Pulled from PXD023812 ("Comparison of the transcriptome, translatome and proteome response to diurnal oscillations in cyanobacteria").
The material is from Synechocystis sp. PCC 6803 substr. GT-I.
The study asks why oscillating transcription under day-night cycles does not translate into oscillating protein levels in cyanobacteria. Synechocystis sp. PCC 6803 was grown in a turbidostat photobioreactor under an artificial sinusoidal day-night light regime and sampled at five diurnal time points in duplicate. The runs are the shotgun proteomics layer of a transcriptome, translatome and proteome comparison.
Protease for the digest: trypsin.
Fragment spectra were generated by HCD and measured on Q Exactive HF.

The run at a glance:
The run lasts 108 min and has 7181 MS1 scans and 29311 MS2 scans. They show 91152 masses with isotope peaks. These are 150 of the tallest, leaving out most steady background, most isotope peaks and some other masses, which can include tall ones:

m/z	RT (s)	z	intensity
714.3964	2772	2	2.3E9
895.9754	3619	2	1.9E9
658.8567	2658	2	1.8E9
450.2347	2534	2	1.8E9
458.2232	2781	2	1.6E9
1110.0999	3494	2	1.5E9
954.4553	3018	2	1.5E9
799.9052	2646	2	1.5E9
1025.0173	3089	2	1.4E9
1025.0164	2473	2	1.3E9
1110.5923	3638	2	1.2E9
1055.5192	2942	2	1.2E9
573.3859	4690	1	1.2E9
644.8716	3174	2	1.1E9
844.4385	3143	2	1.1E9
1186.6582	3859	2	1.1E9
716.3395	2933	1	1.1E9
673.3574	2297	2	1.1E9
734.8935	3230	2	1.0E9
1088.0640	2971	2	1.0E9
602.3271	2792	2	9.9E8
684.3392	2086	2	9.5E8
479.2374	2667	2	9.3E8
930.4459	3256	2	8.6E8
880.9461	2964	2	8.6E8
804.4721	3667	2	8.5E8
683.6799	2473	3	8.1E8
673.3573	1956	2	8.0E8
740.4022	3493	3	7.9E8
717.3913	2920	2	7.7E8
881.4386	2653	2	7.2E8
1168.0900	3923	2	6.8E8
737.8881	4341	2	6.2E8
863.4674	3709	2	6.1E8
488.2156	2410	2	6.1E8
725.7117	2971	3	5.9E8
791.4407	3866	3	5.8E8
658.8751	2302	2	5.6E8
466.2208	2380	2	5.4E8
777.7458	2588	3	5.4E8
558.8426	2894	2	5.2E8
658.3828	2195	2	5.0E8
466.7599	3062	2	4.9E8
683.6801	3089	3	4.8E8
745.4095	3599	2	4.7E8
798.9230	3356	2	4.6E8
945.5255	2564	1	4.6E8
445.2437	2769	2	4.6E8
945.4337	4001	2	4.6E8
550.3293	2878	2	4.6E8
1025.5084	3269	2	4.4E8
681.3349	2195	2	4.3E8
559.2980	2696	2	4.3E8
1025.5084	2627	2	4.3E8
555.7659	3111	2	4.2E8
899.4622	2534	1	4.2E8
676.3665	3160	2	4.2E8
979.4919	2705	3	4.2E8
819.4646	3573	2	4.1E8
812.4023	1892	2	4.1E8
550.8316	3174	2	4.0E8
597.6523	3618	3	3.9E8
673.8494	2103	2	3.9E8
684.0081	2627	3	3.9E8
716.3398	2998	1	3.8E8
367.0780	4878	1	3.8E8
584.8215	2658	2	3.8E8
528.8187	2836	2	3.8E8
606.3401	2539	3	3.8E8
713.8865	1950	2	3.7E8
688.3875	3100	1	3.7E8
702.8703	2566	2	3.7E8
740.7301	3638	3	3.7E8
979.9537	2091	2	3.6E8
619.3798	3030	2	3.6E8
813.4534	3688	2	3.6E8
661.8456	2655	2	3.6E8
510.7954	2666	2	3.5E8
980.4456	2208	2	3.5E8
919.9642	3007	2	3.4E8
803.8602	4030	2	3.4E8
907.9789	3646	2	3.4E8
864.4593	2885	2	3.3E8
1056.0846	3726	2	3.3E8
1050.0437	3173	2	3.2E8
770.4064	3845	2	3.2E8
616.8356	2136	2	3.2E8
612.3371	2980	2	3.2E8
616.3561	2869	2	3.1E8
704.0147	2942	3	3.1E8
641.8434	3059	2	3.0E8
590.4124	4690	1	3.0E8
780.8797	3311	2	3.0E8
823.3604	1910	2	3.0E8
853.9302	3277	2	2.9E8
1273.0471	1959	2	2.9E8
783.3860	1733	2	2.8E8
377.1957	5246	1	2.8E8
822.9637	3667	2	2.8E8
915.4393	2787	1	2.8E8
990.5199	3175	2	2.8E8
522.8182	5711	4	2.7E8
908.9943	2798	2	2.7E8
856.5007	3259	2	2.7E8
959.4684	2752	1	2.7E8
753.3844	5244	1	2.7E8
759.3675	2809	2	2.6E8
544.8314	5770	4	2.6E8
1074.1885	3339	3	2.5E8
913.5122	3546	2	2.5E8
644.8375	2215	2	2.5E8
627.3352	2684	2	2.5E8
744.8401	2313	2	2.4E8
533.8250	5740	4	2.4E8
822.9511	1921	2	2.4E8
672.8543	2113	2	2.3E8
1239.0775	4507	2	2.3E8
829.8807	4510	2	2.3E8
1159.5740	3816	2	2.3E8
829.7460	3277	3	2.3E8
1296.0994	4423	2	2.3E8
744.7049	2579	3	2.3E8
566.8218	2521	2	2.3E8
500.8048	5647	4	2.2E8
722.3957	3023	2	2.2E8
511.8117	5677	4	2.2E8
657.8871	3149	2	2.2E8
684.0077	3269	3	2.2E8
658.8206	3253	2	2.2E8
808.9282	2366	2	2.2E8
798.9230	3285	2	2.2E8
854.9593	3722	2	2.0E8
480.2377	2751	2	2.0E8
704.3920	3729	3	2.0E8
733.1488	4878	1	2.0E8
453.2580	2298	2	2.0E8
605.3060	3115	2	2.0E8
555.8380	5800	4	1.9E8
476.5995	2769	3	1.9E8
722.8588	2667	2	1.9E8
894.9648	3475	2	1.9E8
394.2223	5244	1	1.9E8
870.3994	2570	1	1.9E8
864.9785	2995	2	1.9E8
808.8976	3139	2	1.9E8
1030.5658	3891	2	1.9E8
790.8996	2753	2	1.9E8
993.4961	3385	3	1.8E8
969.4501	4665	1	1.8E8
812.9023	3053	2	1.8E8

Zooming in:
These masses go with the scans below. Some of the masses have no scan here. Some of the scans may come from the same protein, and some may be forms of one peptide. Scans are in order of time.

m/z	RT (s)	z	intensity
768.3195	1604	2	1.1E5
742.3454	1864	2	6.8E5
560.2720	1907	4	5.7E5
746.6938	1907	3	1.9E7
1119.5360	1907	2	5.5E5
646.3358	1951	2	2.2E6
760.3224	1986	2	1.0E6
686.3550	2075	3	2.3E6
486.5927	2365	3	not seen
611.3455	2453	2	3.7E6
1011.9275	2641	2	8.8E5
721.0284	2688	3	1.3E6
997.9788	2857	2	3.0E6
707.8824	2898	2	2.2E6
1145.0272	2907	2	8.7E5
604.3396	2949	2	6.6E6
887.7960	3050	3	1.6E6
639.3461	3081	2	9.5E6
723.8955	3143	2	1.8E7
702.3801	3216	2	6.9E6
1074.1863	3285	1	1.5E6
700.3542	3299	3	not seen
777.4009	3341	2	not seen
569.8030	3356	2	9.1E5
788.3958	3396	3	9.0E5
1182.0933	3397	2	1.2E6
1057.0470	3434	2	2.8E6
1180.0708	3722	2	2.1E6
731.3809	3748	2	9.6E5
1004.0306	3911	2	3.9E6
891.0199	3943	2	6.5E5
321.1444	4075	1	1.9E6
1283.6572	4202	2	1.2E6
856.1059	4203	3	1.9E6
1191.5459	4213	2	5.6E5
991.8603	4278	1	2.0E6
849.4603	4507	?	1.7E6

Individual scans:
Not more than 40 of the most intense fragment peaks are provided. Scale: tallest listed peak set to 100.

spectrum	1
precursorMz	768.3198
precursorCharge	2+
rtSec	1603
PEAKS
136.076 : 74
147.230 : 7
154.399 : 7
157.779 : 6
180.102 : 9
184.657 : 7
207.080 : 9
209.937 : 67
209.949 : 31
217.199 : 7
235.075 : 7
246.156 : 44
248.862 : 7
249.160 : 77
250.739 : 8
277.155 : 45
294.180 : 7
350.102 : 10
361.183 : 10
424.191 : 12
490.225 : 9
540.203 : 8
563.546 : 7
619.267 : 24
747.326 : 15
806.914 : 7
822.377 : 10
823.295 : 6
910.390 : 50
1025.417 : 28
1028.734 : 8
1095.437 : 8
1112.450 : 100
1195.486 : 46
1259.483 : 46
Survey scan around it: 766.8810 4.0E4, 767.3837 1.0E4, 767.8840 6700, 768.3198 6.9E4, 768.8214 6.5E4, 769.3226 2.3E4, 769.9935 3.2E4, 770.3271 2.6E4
Peak identities:
mz,ion
246.156,y2 +AR
361.183,y3 +D
490.225,y4 +E
619.267,y5 +E
747.326,y6 +Q
910.390,y7 +Y
1025.417,y8 +D
1112.450,y9 +S
1259.483,y10 +M[+15.9949]
277.155,b2 +YL
424.191,b3 +M[+15.9949]
1195.486,y10-64
249.160,a2
207.080,int M[+15.9949]S-28
235.075,int M[+15.9949]S
350.102,int M[+15.9949]SD
136.076,imm Y
Possible identities:
- YLM[+15.9949]SDYQEEDAR [0.99]

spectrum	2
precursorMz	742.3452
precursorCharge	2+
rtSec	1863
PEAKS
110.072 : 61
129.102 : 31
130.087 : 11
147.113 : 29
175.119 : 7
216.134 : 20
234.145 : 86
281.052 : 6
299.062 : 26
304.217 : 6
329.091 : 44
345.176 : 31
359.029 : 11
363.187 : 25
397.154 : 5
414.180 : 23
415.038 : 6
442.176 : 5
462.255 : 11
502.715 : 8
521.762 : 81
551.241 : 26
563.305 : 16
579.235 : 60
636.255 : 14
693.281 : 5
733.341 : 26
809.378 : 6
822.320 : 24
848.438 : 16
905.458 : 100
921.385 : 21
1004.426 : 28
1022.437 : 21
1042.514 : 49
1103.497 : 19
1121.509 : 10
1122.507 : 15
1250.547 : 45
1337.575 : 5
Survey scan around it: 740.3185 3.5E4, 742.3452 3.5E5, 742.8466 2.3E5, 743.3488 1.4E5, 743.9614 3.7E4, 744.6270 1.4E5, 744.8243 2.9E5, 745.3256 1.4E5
Peak identities:
mz,ion
147.113,y1 +K
234.145,y2 +S
363.187,y3 +E
462.255,y4 +V
563.305,y5 +T
848.438,y8 +GEV
905.458,y9 +G
1042.514,y10 +H
521.762,y10^2
329.091,b3 +C[+39.9949]AN
442.176,b4 +I
579.235,b5 +H
636.255,b6 +G
693.281,b7 +G
822.320,b8 +E
921.385,b9 +V
1022.437,b10 +T
1121.509,b11 +V
1250.547,b12 +E
1337.575,b13 +S
129.102,y1-18
130.087,y1-17
216.134,y2-18
345.176,y3-18
1004.426,b10-18
502.715,b10-18^2
1103.497,b11-18
414.180,a4
551.241,a5
733.341,prec-18^2
110.072,imm H
Possible identities:
- C[+39.9949]ANIHGGEVTVESK [0.70]

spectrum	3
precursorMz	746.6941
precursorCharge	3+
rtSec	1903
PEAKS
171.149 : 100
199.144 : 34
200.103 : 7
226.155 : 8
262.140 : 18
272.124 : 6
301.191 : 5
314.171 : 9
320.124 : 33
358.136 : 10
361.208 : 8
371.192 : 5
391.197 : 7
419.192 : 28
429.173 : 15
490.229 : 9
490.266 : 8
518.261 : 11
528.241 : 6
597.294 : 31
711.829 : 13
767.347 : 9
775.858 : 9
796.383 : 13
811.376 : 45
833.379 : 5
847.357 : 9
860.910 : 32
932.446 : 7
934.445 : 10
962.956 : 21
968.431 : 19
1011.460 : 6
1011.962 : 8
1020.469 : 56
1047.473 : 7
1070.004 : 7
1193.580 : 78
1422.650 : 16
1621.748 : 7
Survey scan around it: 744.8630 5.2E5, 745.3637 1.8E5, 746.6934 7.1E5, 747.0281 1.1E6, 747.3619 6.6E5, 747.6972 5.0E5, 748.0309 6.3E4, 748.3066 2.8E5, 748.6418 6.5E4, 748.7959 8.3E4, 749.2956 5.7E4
Peak identities:
mz,ion
262.140,y2 +DK
361.208,y3 +V
796.383,y8
968.431,y10 +GD
1193.580,y12 +PK
597.294,y12^2
1422.650,y15 +GGD
711.829,y15^2
775.858,y16^2 +Q
1621.748,y17 +A
811.376,y17^2
860.910,y18^2 +V
934.445,y19^2 +F
962.956,y20^2 +G
1020.469,y21^2 +D
1070.004,y22^2 +V
199.144,b2 +VV
314.171,b3 +D
371.192,b4 +G
518.261,b5 +F
767.347,y16-17^2
1011.460,y21-18^2
1011.962,y21-17^2
171.149,a2
490.266,a5
200.103,int AQ
226.155,int PK
272.124,int VDG
320.124,int DGF
358.136,int QGGD
419.192,int VDGF
Possible identities:
- VVDGFVAQGGDPKGDGTGGYVDK [0.99]

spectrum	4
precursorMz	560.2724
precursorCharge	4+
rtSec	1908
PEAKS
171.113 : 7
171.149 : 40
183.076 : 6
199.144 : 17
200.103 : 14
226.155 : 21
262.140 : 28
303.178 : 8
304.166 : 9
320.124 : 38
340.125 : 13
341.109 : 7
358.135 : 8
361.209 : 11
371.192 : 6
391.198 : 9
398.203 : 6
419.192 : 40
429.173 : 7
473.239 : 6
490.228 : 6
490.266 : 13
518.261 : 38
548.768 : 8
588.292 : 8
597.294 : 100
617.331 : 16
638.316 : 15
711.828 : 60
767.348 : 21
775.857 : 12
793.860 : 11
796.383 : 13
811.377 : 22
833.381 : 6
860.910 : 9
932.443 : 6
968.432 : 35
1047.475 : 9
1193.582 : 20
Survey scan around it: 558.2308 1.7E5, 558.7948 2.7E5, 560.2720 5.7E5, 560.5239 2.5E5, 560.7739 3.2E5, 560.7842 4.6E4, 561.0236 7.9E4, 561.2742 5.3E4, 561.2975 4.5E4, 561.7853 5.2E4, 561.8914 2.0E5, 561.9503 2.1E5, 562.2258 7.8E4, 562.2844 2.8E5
The same neutral mass as scan 3, in a different charge state and at about the same time. The peaks in common include scan 3's y8, y10, y12, y12^2, y15^2, y16^2, y17^2 and y18^2.
Peak identities:
mz,ion
262.140,y2 +DK
361.209,y3 +V
638.316,y6 +GGY
796.383,y8 +GT
968.432,y10 +GD
548.768,y11^2 +K
1193.582,y12 +P
597.294,y12^2
711.828,y15^2 +GGD
775.857,y16^2 +Q
811.377,y17^2 +A
860.910,y18^2 +V
199.144,b2 +VV
371.192,b4 +DG
518.261,b5 +F
617.331,b6 +V
588.292,y12-18^2
767.348,y16-17^2
171.149,a2
490.266,a5
171.113,int VA
200.103,int AQ
226.155,int PK
304.166,int GFV
320.124,int DGF
358.135,int QGGD
398.203,int GDPK
419.192,int VDGF
Possible identities:
- VVDGFVAQGGDPKGDGTGGYVDK [0.99]

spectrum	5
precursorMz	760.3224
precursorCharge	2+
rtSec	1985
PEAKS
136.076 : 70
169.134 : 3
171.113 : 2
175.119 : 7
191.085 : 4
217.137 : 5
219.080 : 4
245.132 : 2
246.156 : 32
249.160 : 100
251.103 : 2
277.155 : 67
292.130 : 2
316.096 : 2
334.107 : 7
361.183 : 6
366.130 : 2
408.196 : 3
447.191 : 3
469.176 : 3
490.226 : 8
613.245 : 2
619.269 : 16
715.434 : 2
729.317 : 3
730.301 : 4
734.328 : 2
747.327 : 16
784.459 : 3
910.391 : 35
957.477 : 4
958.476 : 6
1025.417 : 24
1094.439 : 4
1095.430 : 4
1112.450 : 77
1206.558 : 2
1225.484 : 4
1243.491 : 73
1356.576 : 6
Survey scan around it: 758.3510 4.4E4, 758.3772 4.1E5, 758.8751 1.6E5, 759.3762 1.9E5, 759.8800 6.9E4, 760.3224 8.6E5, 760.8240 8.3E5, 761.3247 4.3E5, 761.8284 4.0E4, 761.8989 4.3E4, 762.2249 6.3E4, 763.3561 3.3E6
Compared with scan 1, the neutral mass is about 15.99 Da lighter. Shared peaks include that scan's y2, y3, y4, y5, y6, y7, y8 and y9. Moved by the same mass: scan 1's b3 to 408.196, y10 to 1243.491.
Peak identities:
mz,ion
175.119,y1 +R
246.156,y2 +A
361.183,y3 +D
490.226,y4 +E
619.269,y5 +E
747.327,y6 +Q
910.391,y7 +Y
1025.417,y8 +D
1112.450,y9 +S
1243.491,y10 +M
1356.576,y11 +L
277.155,b2 +YL
408.196,b3 +M
729.317,y6-18
730.301,y6-17
447.191,y7-17^2
1094.439,y9-18
1095.430,y9-17
1225.484,y10-18
613.245,y10-18^2
249.160,a2
191.085,int MS-28
217.137,int LM-28
219.080,int MS
245.132,int LM
292.130,int YQ
316.096,int MSD-18
334.107,int MSD
366.130,int SDY
136.076,imm Y
Possible identities:
- YLMSDYQEEDAR [0.99]

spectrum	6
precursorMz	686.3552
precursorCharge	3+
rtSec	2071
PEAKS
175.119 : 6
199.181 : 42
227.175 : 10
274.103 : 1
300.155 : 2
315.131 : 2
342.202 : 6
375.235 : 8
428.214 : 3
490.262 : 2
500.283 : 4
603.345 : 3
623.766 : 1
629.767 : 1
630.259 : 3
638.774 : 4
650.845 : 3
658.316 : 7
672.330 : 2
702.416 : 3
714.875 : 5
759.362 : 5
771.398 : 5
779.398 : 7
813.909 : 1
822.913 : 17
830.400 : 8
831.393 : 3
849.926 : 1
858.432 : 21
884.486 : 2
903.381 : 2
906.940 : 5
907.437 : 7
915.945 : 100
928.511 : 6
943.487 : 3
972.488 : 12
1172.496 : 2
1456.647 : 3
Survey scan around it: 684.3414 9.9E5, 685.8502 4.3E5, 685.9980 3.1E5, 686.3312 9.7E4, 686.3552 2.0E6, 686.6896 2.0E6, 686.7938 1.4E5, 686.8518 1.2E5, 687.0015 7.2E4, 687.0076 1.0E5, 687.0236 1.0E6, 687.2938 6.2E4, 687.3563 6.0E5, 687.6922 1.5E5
Peak identities:
mz,ion
175.119,y1 +R
375.235,y3 +TV
490.262,y4 +D
603.345,y5 +I
702.416,y6 +V
928.511,y8 +PE
650.845,y11^2 +SRE
714.875,y12^2 +Q
779.398,y13^2 +E
822.913,y14^2 +S
858.432,y15^2 +A
915.945,y16^2 +D
972.488,y17^2 +I
227.175,b2 +LI
342.202,b3 +D
813.909,y14-18^2
849.926,y15-17^2
906.940,y16-18^2
907.437,y16-17^2
199.181,a2
274.103,int DAS
300.155,int IDA
Possible identities:
- LIDASEQSREPEVIDTVR [0.99]

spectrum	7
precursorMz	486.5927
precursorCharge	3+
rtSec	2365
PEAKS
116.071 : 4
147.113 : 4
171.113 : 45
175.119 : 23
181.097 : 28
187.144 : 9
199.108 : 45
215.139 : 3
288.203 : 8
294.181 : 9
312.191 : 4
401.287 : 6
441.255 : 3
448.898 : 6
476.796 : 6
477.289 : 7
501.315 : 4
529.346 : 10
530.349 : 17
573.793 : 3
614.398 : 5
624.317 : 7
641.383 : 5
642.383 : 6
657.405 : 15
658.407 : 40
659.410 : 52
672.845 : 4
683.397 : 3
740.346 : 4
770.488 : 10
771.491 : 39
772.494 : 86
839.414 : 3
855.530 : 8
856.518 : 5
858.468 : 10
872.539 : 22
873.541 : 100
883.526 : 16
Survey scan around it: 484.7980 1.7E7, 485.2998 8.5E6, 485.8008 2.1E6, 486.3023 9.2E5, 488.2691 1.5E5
Peak identities:
mz,ion
147.113,y1 +K
740.346,y6
839.414,y7 +V
573.793,y10^2 +LGH
624.317,y11^2 +T
672.845,y12^2 +P
448.898,y12^3
312.191,b3 +LPT
294.181,b3-18
Possible identities:
- LPTLGHVDYDSLK [0.90]

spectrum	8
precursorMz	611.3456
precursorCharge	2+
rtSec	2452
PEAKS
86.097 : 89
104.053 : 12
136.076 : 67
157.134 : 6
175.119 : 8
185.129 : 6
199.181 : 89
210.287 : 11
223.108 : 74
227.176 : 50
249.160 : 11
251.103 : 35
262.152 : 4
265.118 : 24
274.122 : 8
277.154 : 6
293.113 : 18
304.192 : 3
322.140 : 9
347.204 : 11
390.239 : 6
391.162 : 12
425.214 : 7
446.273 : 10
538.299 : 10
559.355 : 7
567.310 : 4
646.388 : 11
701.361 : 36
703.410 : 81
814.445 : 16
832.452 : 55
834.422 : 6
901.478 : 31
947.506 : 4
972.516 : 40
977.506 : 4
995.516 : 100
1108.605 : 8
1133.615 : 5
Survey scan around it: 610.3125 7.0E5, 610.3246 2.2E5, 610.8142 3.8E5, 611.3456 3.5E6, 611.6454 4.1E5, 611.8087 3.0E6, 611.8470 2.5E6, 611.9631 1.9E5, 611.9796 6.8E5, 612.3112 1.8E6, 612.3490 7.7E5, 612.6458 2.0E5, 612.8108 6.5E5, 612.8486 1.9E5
Peak identities:
mz,ion
175.119,y1 +R
347.204,y3 +TA
446.273,y4 +V
559.355,y5 +L
646.388,y6 +S
703.410,y7 +G
832.452,y8 +E
995.516,y9 +Y
1108.605,y10 +L
227.176,b2 +LL
390.239,b3 +Y
814.445,y8-18
977.506,y9-18
199.181,a2
249.160,int LY-28
265.118,int YE-28
277.154,int LY
293.113,int YE
86.097,imm L/I
136.076,imm Y
Possible identities:
- LLYEGSLVTAR [0.99]

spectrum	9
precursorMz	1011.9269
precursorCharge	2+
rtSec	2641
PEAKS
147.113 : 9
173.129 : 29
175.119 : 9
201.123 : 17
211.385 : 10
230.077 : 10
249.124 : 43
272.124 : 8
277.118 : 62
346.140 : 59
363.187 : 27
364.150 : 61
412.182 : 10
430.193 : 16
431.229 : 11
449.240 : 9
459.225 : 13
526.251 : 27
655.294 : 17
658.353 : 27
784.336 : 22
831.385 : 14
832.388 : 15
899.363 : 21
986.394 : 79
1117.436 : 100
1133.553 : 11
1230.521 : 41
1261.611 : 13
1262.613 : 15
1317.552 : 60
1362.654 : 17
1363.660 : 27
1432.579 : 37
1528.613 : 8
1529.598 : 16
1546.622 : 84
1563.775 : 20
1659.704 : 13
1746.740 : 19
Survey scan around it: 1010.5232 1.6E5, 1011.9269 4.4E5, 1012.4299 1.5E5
Peak identities:
mz,ion
147.113,y1 +K
363.187,y3 +SE
526.251,y4 +Y
655.294,y5 +E
784.336,y6 +E
899.363,y7 +D
986.394,y8 +S
1117.436,y9 +M
1230.521,y10 +L
1317.552,y11 +S
1432.579,y12 +D
1546.622,y13 +N
1659.704,y14 +I
1746.740,y15 +S
277.118,b2 +FE
364.150,b3 +S
1528.613,y13-18
1529.598,y13-17
346.140,b3-18
459.225,b4-18
249.124,a2
173.129,int SI-28
201.123,int SI
230.077,int ND
430.193,int SIND
Possible identities:
- FESINDSLMSDEEYSEK [0.99]

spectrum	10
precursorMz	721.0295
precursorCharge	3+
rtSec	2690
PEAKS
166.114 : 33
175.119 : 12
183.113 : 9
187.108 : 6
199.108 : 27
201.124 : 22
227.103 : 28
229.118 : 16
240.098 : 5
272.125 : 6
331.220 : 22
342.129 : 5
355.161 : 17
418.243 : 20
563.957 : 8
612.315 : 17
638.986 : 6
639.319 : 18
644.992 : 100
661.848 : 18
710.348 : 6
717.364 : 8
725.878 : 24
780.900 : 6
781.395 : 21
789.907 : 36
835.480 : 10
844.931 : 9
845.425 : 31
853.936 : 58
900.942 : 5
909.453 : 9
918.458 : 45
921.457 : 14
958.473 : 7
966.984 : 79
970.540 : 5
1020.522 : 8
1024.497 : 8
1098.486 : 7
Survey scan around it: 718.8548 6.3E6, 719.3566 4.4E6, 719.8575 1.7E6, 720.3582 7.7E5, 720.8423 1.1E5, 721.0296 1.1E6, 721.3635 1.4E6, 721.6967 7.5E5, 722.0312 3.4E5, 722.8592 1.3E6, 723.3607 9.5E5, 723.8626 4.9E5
Peak identities:
mz,ion
175.119,y1 +R
331.220,y2 +R
166.114,y2^2
835.480,y6
418.243,y6^2
612.315,y9^2 +C[+57.0215]LD
661.848,y10^2 +V
725.878,y11^2 +Q
789.907,y12^2 +Q
853.936,y13^2 +Q
918.458,y14^2 +E
966.984,y15^2 +P
644.992,y15^3
1024.497,y16^2 +D
229.118,b2 +ID
1098.486,b9
717.364,y11-17^2
780.900,y12-18^2
781.395,y12-17^2
844.931,y13-18^2
845.425,y13-17^2
909.453,y14-18^2
958.473,y15-17^2
201.124,a2
199.108,int PE-28
227.103,int PE
342.129,int DPE
355.161,int PEQ
710.348,int PEQQQV
Possible identities:
- IDPEQQQVC[+57.0215]LDLIYDRR [0.99]

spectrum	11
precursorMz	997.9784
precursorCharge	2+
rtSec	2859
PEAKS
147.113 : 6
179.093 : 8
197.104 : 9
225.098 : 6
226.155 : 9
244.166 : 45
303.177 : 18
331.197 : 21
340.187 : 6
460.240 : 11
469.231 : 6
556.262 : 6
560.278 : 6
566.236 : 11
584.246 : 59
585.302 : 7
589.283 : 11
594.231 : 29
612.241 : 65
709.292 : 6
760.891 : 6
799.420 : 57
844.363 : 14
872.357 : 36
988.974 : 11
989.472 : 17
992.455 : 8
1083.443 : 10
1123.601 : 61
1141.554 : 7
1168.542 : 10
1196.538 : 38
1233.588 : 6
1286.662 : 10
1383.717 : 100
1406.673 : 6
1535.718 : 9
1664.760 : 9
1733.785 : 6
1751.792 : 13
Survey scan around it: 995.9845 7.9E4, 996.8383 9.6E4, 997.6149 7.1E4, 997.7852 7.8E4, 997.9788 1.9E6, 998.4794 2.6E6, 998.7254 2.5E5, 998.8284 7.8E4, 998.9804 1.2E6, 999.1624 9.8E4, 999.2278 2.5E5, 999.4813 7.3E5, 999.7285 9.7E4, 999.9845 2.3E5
Peak identities:
mz,ion
147.113,y1 +K
244.166,y2 +P
331.197,y3 +S
460.240,y4 +E
589.283,y5 +E
799.420,y7 +PI
1123.601,y10 +PNI
1286.662,y11 +Y
1383.717,y12 +P
760.891,y13^2 +H
612.241,b5
709.292,b6 +P
872.357,b7 +Y
1083.443,b9 +PN
1196.538,b10 +I
1406.673,b12 +PI
1535.718,b13 +E
1664.760,b14 +E
1751.792,b15 +S
226.155,y2-18
594.231,b5-18
1733.785,b15-18
584.246,a5
844.363,a7
1168.542,a10
988.974,prec-18^2
989.472,prec-17^2
197.104,int SH-28
225.098,int SH
340.187,int PIE
469.231,int PIEE
556.262,int PIEES
585.302,int PYPNI
Possible identities:
- [-17.0265]-QFESHPYPNIPIEESPK [0.99]

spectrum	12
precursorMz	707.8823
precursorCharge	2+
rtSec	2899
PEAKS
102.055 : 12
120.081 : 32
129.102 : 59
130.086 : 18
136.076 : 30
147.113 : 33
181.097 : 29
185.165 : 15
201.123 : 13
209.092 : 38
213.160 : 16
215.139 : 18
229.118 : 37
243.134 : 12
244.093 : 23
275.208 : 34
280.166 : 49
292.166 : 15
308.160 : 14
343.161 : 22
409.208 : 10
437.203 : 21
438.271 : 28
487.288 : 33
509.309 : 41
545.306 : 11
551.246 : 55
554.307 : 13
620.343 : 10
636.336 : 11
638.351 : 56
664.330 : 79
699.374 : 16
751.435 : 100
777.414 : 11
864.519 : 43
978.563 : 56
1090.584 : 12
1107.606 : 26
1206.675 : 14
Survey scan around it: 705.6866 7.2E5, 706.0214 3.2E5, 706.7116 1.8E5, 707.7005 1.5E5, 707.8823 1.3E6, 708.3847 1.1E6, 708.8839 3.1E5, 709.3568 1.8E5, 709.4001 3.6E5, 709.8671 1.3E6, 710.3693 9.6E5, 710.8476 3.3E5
Peak identities:
mz,ion
147.113,y1 +K
275.208,y2 +K
438.271,y3 +Y
509.309,y4 +A
638.351,y5 +E
751.435,y6 +I
864.519,y7 +I
978.563,y8 +N
1107.606,y9 +E
554.307,y9^2
1206.675,y10 +V
209.092,b2 +[-17.0265]-QP
308.160,b3 +V
437.203,b4 +E
551.246,b5 +N
664.330,b6 +I
777.414,b7 +I
129.102,y1-18
130.086,y1-17
620.343,y5-18
1090.584,y9-17
545.306,y9-18^2
181.097,a2
280.166,a3
409.208,a4
636.336,a6
699.374,prec-17^2
201.123,int VE-28
215.139,int IE-28
229.118,int VE
243.134,int IE
244.093,int EN
292.166,int YK
343.161,int VEN
102.055,imm E
136.076,imm Y
Possible identities:
- [-17.0265]-QPVENIIEAYKK [0.99]

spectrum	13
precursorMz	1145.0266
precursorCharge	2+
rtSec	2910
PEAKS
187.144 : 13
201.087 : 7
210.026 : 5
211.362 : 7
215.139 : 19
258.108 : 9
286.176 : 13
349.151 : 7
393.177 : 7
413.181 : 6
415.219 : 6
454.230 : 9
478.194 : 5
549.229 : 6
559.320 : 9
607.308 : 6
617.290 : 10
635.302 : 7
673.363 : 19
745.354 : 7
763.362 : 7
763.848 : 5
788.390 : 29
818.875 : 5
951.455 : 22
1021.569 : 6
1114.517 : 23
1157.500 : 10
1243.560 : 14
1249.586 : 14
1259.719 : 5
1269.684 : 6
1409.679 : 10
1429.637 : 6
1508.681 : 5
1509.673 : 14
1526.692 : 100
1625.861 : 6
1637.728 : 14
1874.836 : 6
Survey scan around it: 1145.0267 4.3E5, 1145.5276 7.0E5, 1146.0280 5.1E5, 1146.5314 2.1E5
Peak identities:
mz,ion
559.320,y5
673.363,y6 +N
788.390,y7 +N[+0.9840]
951.455,y8 +Y
1114.517,y9 +Y
1243.560,y10 +E
1429.637,y11 +W
1526.692,y12 +P
763.848,y12^2
1874.836,y15 +GYQ
215.139,b2 +TL
286.176,b3 +A
415.219,b4 +E
635.302,b6 +GY
763.362,b7 +Q
1508.681,y12-18
1509.673,y12-17
1637.728,y13-17
818.875,y13-18^2
454.230,b5-18
617.290,b6-18
745.354,b7-18
187.144,a2
607.308,a6
201.087,int AE
258.108,int AEG
349.151,int GYQ
413.181,int PWE
478.194,int EGYQ
Possible identities:
- TLAEGYQPWEYYN[+0.9840]NNANLK [0.95]

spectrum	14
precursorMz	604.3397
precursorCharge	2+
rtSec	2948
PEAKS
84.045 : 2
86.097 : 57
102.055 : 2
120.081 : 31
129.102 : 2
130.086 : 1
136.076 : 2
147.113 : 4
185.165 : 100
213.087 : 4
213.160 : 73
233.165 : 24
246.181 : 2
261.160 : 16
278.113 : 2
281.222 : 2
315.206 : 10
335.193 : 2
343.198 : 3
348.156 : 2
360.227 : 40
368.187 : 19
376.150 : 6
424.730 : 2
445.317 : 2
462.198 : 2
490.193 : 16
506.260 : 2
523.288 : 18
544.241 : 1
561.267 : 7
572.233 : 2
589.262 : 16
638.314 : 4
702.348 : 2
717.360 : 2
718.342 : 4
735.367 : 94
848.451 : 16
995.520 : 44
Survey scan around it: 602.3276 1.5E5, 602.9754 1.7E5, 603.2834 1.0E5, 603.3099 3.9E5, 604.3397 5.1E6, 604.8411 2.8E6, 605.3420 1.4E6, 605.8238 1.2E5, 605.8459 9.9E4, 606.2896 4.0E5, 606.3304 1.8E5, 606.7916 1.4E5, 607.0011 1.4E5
Peak identities:
mz,ion
147.113,y1 +K
246.181,y2 +V
523.288,y4 +YN
638.314,y5 +D
735.367,y6 +P
368.187,y6^2
424.730,y7^2 +L
995.520,y8 +F
213.160,b2 +VI
360.227,b3 +F
848.451,b7
129.102,y1-18
130.086,y1-17
343.198,y3-17
506.260,y4-17
717.360,y6-18
718.342,y6-17
185.165,a2
213.087,int PD
233.165,int IF-28
261.160,int IF
278.113,int YN
376.150,int PDY
490.193,int PDYN
589.262,int PDYNV
86.097,imm L/I
120.081,imm F
136.076,imm Y
Possible identities:
- VIFLPDYNVK [0.99]

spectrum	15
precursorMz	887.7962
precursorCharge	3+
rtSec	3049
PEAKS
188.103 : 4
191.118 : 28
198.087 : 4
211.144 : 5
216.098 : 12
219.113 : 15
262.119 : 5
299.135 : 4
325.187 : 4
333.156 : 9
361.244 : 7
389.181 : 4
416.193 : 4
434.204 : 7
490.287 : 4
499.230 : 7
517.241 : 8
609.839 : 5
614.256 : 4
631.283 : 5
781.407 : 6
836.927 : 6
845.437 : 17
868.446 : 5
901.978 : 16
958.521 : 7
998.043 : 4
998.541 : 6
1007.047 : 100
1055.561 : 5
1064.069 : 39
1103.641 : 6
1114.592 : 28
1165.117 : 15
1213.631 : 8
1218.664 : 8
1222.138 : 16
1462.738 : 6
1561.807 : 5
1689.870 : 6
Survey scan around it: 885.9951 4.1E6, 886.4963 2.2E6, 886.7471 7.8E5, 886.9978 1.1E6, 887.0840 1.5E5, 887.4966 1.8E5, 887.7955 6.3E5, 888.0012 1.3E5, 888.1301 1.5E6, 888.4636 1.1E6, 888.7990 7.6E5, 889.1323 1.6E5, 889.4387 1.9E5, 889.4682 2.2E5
Peak identities:
mz,ion
361.244,y3 +TLK
490.287,y4 +E
1103.641,y10
1218.664,y11 +D
609.839,y11^2
1462.738,y13 +ED
1561.807,y14 +V
781.407,y14^2
1689.870,y15 +Q
845.437,y15^2
901.978,y16^2 +I
958.521,y17^2 +L
1007.047,y18^2 +P
1064.069,y19^2 +N
1114.592,y20^2 +T
1165.117,y21^2 +T
1222.138,y22^2 +N
219.113,b2 +AF
333.156,b3 +N
434.204,b4 +T
836.927,y15-17^2
998.043,y18-18^2
998.541,y18-17^2
1055.561,y19-17^2
1213.631,y22-17^2
416.193,b4-18
517.241,b5-18
631.283,b6-18
191.118,a2
188.103,int NT-28
198.087,int NT-18
211.144,int PL
216.098,int NT
262.119,int FN
325.187,int NPL
Possible identities:
- AFNTTNPLIQVEDDRTGLSVETLK [0.99]

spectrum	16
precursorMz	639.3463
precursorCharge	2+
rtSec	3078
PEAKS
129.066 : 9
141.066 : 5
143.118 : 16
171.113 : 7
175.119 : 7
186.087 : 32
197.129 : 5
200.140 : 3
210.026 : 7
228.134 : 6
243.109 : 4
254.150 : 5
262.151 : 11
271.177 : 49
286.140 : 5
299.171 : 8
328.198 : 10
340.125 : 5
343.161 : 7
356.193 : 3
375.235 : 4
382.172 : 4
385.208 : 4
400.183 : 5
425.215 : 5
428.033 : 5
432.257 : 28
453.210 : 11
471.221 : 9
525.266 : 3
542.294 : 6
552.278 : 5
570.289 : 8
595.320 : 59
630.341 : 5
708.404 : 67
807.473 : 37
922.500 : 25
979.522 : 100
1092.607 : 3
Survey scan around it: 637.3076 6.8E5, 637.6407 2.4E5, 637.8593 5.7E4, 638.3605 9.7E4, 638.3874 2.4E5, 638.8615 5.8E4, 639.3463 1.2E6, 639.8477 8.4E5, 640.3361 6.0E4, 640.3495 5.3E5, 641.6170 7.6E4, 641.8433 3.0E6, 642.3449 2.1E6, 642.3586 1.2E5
Peak identities:
mz,ion
175.119,y1 +R
262.151,y2 +S
375.235,y3 +L
432.257,y4 +G
595.320,y5 +Y
708.404,y6 +I
807.473,y7 +V
922.500,y8 +D
979.522,y9 +G
1092.607,y10 +L
129.066,b2 +AG
186.087,b3 +G
299.171,b4 +L
356.193,b5 +G
471.221,b6 +D
570.289,b7 +V
453.210,b6-18
552.278,b7-18
271.177,a4
328.198,a5
542.294,a7
630.341,prec-18^2
143.118,int GL-28
171.113,int GL
228.134,int GGL
286.140,int LGD
343.161,int GLGD
385.208,int LGDV
Possible identities:
- AGGLGDVIYGLSR [0.99]

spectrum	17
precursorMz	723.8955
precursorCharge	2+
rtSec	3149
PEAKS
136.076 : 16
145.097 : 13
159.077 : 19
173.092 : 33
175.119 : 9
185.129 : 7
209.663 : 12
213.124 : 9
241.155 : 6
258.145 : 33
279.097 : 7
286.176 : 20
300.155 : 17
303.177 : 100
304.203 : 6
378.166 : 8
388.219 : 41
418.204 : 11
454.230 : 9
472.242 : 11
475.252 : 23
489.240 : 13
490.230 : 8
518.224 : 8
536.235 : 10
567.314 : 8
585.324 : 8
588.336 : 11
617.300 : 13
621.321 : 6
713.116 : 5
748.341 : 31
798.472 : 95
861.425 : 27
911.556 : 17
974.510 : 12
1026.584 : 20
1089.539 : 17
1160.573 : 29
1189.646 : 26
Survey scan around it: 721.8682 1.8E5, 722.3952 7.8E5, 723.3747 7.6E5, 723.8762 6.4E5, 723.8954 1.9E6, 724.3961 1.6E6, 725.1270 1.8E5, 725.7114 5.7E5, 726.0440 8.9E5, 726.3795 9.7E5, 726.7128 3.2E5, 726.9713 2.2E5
Peak identities:
mz,ion
388.219,y4
475.252,y5 +S
588.336,y6 +L
798.472,y8 +PI
911.556,y9 +L
1026.584,y10 +D
1189.646,y11 +Y
159.077,b2 +TG
258.145,b3 +V
536.235,b5 +YD
518.224,b5-18
279.097,int YD
378.166,int VYD
136.076,imm Y
Possible identities:
- TGVYDLPILSPGSK [0.99]

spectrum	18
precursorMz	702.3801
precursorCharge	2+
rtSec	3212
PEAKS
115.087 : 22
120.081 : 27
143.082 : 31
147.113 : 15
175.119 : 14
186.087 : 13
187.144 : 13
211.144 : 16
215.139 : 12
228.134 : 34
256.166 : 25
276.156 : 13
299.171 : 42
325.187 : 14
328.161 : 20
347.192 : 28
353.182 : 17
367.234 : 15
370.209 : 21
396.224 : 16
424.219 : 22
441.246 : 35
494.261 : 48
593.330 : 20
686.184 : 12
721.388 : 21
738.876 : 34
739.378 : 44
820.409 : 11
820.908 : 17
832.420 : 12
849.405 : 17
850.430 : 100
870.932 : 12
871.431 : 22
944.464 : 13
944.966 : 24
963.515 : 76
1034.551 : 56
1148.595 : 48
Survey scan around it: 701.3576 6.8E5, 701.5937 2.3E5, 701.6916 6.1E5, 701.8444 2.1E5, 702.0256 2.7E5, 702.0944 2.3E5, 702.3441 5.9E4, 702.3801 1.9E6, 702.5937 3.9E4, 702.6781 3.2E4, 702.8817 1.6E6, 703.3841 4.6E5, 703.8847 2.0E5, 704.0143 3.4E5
Peak identities:
mz,ion
147.113,y1 +K
276.156,y2 +E
347.192,y3 +A
494.261,y4 +F
593.330,y5 +V
721.388,y6 +Q
850.430,y7 +E
963.515,y8 +I
1034.551,y9 +A
1148.595,y10 +N
143.082,b2 +AA
256.166,b3 +L
370.209,b4 +N
441.246,b5 +A
832.420,y7-18
353.182,b4-17
424.219,b5-17
115.087,a2
186.087,int NA
228.134,int LN
299.171,int ALN
120.081,imm F
Possible identities:
- AALNAIEQVFAEK [0.99]

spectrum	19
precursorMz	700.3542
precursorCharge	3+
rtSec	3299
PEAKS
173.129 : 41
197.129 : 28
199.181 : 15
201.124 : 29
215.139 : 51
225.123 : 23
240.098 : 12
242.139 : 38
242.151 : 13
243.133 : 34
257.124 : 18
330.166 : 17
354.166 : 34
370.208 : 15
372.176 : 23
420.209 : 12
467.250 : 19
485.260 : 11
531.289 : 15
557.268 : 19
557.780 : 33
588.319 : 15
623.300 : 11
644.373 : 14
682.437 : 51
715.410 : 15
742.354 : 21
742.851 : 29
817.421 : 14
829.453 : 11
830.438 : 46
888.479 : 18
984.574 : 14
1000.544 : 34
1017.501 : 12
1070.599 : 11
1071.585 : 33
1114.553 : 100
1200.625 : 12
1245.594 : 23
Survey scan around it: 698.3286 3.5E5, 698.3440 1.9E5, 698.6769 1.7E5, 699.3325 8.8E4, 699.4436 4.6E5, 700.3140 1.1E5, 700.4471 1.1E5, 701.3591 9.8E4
Peak identities:
mz,ion
420.209,y4
557.268,y5 +H
817.421,y7 +FL
1017.501,y9 +AE
1114.553,y10 +P
557.780,y10^2
1245.594,y11 +M
623.300,y11^2
243.133,b2 +EL
372.176,b3 +E
485.260,b4 +L
742.354,y13-18^2
742.851,y13-17^2
225.123,b2-18
354.166,b3-18
467.250,b4-18
215.139,a2
242.151,int IQ
257.124,int QQ
370.208,int IQQ
Possible identities:
- ELELIQQMPAEFLHGTDK [0.99]

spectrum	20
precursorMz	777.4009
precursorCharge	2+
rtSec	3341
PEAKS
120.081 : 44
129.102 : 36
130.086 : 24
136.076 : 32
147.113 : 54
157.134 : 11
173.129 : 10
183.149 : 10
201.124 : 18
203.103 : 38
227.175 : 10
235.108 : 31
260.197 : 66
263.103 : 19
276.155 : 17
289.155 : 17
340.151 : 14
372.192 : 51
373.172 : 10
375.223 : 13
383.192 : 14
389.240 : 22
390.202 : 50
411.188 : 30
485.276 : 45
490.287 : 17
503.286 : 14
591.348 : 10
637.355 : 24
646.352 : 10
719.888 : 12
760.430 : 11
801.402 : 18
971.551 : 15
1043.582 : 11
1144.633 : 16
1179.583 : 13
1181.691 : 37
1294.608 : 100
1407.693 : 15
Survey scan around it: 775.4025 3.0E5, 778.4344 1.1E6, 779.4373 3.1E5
Peak identities:
mz,ion
147.113,y1 +K
260.197,y2 +L
375.223,y3 +D
1043.582,y9
1144.633,y10 +T
646.352,y11^2 +F
719.888,y12^2 +F
263.103,b2 +DF
1179.583,b10
1294.608,b11 +D
1407.693,b12 +L
129.102,y1-18
130.086,y1-17
637.355,y11-18^2
235.108,a2
120.081,imm F
Possible identities:
- DFFTALRDNVDLK [0.99]

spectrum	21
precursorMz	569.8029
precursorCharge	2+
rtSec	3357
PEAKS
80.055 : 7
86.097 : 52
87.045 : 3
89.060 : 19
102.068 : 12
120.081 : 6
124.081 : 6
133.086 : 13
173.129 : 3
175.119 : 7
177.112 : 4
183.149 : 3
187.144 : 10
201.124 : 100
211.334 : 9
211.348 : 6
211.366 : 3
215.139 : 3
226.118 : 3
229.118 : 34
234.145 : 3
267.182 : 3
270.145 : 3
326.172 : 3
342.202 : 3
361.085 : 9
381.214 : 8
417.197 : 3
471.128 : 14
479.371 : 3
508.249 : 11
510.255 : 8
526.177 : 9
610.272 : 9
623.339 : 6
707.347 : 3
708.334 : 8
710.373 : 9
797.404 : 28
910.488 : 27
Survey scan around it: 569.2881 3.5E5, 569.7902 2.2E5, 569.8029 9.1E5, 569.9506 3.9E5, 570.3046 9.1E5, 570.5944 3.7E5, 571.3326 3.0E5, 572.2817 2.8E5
Peak identities:
mz,ion
234.145,y2 +SK
381.214,y3 +F
510.255,y4 +E
623.339,y5 +L
710.373,y6 +S
797.404,y7 +S
910.488,y8 +L
229.118,b2 +DI
342.202,b3 +L
201.124,a2
417.197,int SSLE
86.097,imm L/I
120.081,imm F
Possible identities:
- DILSSLEFSK [0.99]

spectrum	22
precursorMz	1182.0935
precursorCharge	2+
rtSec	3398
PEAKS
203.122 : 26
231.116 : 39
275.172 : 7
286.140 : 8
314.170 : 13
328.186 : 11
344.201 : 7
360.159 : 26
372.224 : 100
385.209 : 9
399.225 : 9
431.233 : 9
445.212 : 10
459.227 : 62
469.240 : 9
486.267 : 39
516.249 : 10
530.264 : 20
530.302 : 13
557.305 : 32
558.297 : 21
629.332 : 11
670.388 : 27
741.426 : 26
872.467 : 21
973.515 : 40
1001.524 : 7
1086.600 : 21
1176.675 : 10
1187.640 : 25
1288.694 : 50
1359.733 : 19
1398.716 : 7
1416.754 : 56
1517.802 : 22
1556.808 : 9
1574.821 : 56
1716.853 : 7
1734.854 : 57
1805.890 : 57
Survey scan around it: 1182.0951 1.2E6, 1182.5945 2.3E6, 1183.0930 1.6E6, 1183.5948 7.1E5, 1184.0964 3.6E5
Peak identities:
mz,ion
275.172,y3 +GAK
372.224,y4 +P
486.267,y5 +N
557.305,y6 +A
670.388,y7 +L
741.426,y8 +A
872.467,y9 +M
973.515,y10 +T
1086.600,y11 +L
1187.640,y12 +T
1288.694,y13 +T
1359.733,y14 +A
1416.754,y15 +G
1517.802,y16 +T
1574.821,y17 +G
1734.854,y18 +C[+57.0215]
1805.890,y19 +A
231.116,b2 +VM
344.201,b3 +L
459.227,b4 +D
558.297,b5 +V
629.332,b6 +A
469.240,y5-17
1556.808,y17-18
1716.853,y18-18
203.122,a2
431.233,a4
530.302,a5
286.140,int DVA
328.186,int LDV
360.159,int MLD
399.225,int LDVA
Possible identities:
- VMLDVAC[+57.0215]GTGATTLTMALANPGAK [0.99]

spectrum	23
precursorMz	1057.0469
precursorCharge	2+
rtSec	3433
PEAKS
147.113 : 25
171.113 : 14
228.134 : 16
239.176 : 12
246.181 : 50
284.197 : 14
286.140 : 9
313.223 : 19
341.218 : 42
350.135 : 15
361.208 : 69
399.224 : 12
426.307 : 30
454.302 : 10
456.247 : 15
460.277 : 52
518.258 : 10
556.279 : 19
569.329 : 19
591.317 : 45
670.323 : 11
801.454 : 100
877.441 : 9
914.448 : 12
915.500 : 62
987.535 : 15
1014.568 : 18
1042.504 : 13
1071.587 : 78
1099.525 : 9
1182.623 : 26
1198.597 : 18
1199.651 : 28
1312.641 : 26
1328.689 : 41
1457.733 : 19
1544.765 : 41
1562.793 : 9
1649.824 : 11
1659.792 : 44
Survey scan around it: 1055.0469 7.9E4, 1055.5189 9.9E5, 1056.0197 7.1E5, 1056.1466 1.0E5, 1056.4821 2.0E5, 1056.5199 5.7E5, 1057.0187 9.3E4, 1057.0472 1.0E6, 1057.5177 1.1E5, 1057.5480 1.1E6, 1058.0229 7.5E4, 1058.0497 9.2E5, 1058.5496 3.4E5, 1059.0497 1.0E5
Peak identities: no assignments
Possible identities: unknown

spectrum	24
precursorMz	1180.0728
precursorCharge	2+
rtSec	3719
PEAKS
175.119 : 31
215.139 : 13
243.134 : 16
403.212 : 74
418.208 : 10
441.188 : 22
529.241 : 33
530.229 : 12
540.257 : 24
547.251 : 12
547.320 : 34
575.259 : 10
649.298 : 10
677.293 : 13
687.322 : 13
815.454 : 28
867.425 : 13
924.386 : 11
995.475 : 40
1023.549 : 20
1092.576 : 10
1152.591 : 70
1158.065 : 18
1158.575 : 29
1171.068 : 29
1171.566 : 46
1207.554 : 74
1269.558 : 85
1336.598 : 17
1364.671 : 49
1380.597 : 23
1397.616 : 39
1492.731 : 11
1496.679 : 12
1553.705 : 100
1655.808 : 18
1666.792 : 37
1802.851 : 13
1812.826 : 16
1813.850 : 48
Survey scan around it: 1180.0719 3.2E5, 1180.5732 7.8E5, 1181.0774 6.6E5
Peak identities:
mz,ion
175.119,y1 +R
547.320,y5
1023.549,y9
1152.591,y10 +E
1364.671,y12 +PD
1492.731,y13 +Q
1655.808,y14 +Y
1802.851,y15 +F
995.475,b8
1207.554,b10 +PD
1336.598,b11 +E
1812.826,b15
441.188,b4-17
540.257,b5-17
687.322,b6-17
1171.068,prec-18^2
1171.566,prec-17^2
215.139,int LE-28
243.134,int LE
Possible identities:
- RN[-17.0265]GFVFYQPDEYALETALSR [0.35]

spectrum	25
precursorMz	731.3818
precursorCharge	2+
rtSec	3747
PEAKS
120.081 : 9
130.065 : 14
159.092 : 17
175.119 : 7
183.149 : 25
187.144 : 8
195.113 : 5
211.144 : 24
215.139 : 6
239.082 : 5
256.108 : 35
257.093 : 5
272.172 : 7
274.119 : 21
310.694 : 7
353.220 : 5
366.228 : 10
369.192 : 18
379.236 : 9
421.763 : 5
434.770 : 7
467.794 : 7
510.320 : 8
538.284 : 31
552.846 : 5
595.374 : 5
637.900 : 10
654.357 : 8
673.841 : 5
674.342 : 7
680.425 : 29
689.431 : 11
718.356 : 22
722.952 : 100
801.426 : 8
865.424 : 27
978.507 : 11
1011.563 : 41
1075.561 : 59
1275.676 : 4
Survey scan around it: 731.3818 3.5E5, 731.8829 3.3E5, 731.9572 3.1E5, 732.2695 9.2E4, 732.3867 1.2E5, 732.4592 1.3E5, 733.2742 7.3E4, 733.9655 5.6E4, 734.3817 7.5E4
Peak identities:
mz,ion
175.119,y1 +R
272.172,y2 +P
718.356,y6
865.424,y7 +F
978.507,y8 +L
1075.561,y9 +P
538.284,y9^2
1275.676,y11 +SL
274.119,b2 +WS
801.426,b7
654.357,y6-64
1011.563,y9-64
256.108,b2-18
369.192,b3-18
183.149,int LP-28
211.144,int LP
120.081,imm F
159.092,imm W
Possible identities:
- WSLPLFGEM[+15.9949]LPR [0.99]

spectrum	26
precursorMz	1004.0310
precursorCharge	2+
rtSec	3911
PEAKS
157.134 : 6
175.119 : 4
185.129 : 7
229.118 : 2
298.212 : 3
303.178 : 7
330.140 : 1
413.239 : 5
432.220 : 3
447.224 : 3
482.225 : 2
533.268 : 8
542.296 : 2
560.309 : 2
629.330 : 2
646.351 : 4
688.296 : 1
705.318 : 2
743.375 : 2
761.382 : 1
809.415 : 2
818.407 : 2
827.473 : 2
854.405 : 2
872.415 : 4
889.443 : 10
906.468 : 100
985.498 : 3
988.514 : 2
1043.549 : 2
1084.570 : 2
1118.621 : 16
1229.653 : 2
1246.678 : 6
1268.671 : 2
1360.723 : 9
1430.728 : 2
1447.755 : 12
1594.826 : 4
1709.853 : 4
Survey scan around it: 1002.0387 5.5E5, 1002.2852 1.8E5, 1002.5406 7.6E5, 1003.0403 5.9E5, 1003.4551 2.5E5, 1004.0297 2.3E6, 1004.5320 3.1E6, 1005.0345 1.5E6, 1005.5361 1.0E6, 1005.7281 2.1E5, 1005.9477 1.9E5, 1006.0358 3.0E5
Peak identities:
mz,ion
175.119,y1 +R
303.178,y2 +Q
432.220,y3 +E
533.268,y4 +T
646.351,y5 +L
809.415,y6 +Y
906.468,y7 +P
1118.621,y9 +LV
1246.678,y10 +Q
1360.723,y11 +N
1447.755,y12 +S
1594.826,y13 +F
1709.853,y14 +D
185.129,b2 +AL
298.212,b3 +L
413.239,b4 +D
560.309,b5 +F
761.382,b7 +SN
889.443,b8 +Q
988.514,y8-17
1229.653,y10-17
1430.728,y12-17
542.296,b5-18
629.330,b6-18
743.375,b7-18
872.415,b8-17
985.498,b9-17
1084.570,b10-17
157.134,a2
229.118,int LD
330.140,int SNQ
Possible identities:
- ALLDFSNQLVPYLTEQR [0.99]

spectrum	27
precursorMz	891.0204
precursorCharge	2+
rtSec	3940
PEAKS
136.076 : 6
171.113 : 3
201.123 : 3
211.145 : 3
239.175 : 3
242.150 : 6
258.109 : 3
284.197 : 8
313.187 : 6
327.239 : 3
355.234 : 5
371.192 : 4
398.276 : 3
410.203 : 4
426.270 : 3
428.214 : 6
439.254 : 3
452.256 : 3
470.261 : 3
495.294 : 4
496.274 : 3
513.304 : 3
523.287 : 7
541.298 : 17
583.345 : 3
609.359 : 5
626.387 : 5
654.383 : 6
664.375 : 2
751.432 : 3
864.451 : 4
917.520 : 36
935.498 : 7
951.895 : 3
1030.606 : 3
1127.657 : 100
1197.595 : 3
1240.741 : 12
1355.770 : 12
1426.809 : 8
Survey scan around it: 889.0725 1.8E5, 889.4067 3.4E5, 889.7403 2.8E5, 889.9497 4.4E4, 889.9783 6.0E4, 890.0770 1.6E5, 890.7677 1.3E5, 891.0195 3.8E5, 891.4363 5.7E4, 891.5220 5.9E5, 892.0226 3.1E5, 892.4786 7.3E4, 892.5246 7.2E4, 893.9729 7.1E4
Peak identities:
mz,ion
664.375,y6
917.520,y9 +PGV
1030.606,y10 +I
1127.657,y11 +P
1240.741,y12 +L
1355.770,y13 +D
1426.809,y14 +A
171.113,b2 +LG
284.197,b3 +L
355.234,b4 +A
426.270,b5 +A
541.298,b6 +D
654.383,b7 +L
751.432,b8 +P
523.287,b6-18
327.239,a4
398.276,a5
513.304,a6
626.387,a7
211.145,int LP
242.150,int GLA
258.109,int AAD
313.187,int GLAA
371.192,int LAAD
439.254,int DLPI
136.076,imm Y
Possible identities:
- LGLAADLPIPGVVIYGGR [0.99]

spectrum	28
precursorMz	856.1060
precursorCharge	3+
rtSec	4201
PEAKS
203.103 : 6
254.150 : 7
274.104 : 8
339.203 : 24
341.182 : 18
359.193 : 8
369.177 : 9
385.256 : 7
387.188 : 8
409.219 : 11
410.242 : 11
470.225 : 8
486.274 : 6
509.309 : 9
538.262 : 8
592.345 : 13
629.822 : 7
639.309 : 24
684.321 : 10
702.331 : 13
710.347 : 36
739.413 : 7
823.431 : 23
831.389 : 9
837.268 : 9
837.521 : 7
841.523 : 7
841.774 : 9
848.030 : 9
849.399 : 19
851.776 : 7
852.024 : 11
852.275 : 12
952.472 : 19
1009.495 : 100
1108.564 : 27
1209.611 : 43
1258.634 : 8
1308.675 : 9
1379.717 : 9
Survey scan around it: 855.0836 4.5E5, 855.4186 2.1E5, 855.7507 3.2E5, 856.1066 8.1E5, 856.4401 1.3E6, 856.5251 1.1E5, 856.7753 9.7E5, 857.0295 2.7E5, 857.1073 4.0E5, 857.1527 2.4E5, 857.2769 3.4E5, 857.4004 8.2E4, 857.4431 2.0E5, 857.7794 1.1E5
Peak identities:
mz,ion
409.219,y3 +YAR
538.262,y4 +E
639.309,y5 +T
710.347,y6 +A
823.431,y7 +I
952.472,y8 +E
1009.495,y9 +G
1108.564,y10 +V
1209.611,y11 +T
1308.675,y12 +V
1379.717,y13 +A
274.104,b3 +ESG
387.188,b4 +I
702.331,b7 +TDV
849.399,b8 +F
1258.634,b12
369.177,b4-18
470.225,b5-18
684.321,b7-18
831.389,b8-18
359.193,a4
339.203,int PLQ
410.242,int PLQA
486.274,int FPLQ
509.309,int PLQAV
Possible identities:
- ESGITDVFPLQAVTVGEIATEYAR [0.99]

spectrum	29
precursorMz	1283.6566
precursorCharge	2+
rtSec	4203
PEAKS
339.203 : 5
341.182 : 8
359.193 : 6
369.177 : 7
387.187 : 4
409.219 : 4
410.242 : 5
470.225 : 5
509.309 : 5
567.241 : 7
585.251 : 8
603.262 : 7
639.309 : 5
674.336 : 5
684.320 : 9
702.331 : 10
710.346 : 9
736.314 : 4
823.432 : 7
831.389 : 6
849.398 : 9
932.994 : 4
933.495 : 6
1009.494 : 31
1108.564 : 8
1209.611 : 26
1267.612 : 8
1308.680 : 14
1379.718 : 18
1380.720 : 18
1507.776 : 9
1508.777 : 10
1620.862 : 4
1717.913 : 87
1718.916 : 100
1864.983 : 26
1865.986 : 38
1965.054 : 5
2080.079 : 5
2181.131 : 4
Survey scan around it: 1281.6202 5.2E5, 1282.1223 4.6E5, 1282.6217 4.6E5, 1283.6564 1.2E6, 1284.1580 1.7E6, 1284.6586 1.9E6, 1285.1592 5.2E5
Same neutral mass as scan 28, in a different charge state and at about the same time. Shared peaks include scan 28's y5, y6, y7, y9, y10, y11, y12 and y13.
Peak identities:
mz,ion
409.219,y3 +YAR
639.309,y5 +TE
710.346,y6 +A
823.432,y7 +I
1009.494,y9 +GE
1108.564,y10 +V
1209.611,y11 +T
1308.680,y12 +V
1379.718,y13 +A
1507.776,y14 +Q
1620.862,y15 +L
1717.913,y16 +P
1864.983,y17 +F
932.994,y17^2
387.187,b4
603.262,b6 +TD
702.331,b7 +V
849.398,b8 +F
369.177,b4-18
470.225,b5-18
585.251,b6-18
684.320,b7-18
831.389,b8-18
359.193,a4
674.336,a7
339.203,int PLQ
410.242,int PLQA
509.309,int PLQAV
933.495,y17^2 M+1
1380.720,y13 M+1
1508.777,y14 M+1
1718.916,y16 M+1
1865.986,y17 M+1
Possible identities:
- ESGITDVFPLQAVTVGEIATEYAR [0.99]

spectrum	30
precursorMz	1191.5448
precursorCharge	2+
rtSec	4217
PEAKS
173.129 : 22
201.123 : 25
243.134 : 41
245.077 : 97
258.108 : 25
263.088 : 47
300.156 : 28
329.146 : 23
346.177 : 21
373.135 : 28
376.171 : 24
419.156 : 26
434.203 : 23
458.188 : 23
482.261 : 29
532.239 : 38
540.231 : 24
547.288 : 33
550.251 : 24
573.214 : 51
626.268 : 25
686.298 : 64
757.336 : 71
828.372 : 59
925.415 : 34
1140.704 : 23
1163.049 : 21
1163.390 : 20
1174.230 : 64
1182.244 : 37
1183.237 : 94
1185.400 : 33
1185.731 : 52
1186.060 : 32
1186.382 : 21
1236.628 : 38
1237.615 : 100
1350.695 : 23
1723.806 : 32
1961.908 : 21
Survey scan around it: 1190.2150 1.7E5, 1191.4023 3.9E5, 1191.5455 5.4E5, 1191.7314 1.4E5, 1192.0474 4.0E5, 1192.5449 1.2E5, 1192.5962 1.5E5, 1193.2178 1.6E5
Peak identities:
mz,ion
263.088,y2 +ED
376.171,y3 +I
626.268,y5 +YS
925.415,y8 +LGE
329.146,b3 +AEQ
458.188,b4 +E
573.214,b5 +D
686.298,b6 +I
757.336,b7 +A
828.372,b8 +A
245.077,y2-18
300.156,int DIA
373.135,int QED
Possible identities:
- AEQEDIAASDINSILGEYSIED [0.90]

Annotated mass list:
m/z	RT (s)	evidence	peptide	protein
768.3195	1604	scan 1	YLM[+15.9949]SDYQEEDAR	Slr0727 protein (P72671)
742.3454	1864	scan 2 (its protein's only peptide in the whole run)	C[+39.9949]ANIHGGEVTVESK (uncertain)	histidine kinase (P74004), if the peptide is right (rests on one peptide)
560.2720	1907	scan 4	VVDGFVAQGGDPKGDGTGGYVDK	sll0227
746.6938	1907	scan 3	VVDGFVAQGGDPKGDGTGGYVDK	sll0227
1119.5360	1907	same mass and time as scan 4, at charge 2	VVDGFVAQGGDPKGDGTGGYVDK	sll0227
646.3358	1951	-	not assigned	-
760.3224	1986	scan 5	YLMSDYQEEDAR	Slr0727 protein (P72671)
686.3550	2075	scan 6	LIDASEQSREPEVIDTVR	metH
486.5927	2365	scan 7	LPTLGHVDYDSLK	metH
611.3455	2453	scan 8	LLYEGSLVTAR	Sll1693 protein (P73705)
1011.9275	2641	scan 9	FESINDSLMSDEEYSEK	Slr0727 protein (P72671)
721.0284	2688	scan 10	IDPEQQQVC[+57.0215]LDLIYDRR	metH
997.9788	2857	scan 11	[-17.0265]-QFESHPYPNIPIEESPK	Sll1693 protein (P73705)
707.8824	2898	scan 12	[-17.0265]-QPVENIIEAYKK	metH
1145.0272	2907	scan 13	TLAEGYQPWEYYN[+0.9840]NNANLK	glgP
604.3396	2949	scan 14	VIFLPDYNVK	glgP
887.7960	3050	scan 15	AFNTTNPLIQVEDDRTGLSVETLK	glgP
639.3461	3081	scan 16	AGGLGDVIYGLSR	glgA2
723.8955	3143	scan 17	TGVYDLPILSPGSK	Sll1390 protein (P74145)
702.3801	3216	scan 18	AALNAIEQVFAEK	metH
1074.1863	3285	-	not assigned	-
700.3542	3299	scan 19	ELELIQQMPAEFLHGTDK	Uncharacterized protein (Q6ZEA8)
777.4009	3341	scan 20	DFFTALRDNVDLK	Sll1693 protein (P73705)
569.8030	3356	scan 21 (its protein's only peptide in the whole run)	DILSSLEFSK	Slr0439 protein (Q55127) (rests on one peptide)
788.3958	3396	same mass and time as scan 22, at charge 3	VMLDVAC[+57.0215]GTGATTLTMALANPGAK	Sll1693 protein (P73705)
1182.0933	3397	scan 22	VMLDVAC[+57.0215]GTGATTLTMALANPGAK	Sll1693 protein (P73705)
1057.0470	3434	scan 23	not assigned	-
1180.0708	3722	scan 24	RN[-17.0265]GFVFYQPDEYALETALSR (only a guess)	glgA2, if the peptide is right
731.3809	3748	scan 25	WSLPLFGEM[+15.9949]LPR	glgP
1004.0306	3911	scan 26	ALLDFSNQLVPYLTEQR	Uncharacterized protein (Q6ZEA8)
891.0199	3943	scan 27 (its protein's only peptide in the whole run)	LGLAADLPIPGVVIYGGR	Slr1110 protein (P72764) (rests on one peptide)
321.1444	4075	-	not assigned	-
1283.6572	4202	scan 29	ESGITDVFPLQAVTVGEIATEYAR	metH
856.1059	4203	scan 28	ESGITDVFPLQAVTVGEIATEYAR	metH
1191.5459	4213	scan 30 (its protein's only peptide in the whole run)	AEQEDIAASDINSILGEYSIED	Slr0664 protein (P74581) (rests on one peptide)
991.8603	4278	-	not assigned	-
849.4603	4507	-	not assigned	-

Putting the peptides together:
- Scans 1, 5 and 9: 2 peptides of Slr0727 protein (slr0727, P72671). These scans cover residues 155-171 and 281-292 of its 324 residues.
- Scans 6, 7, 10, 12, 18, 28 and 29: 6 peptides of Methionine synthase (metH, Q55786). These scans cover residues 130-142, 173-185, 586-602, 762-773, 892-909 and 1056-1079 of its 1195 residues.
- Scans 8, 11, 20 and 22: 4 peptides of Sll1693 protein (sll1693, P73705). These scans cover residues 15-31, 36-46, 61-84 and 199-211 of its 440 residues.
- Scans 13, 14, 15 and 25: 4 peptides of Glycogen phosphorylase (glgP, P73511). These scans cover residues 7-30, 386-397, 641-650 and 720-738 of its 849 residues.
- Scans 19 and 26: 2 peptides of Uncharacterized protein (sll7090, Q6ZEA8). These scans cover residues 129-146 and 724-740 of its 979 residues.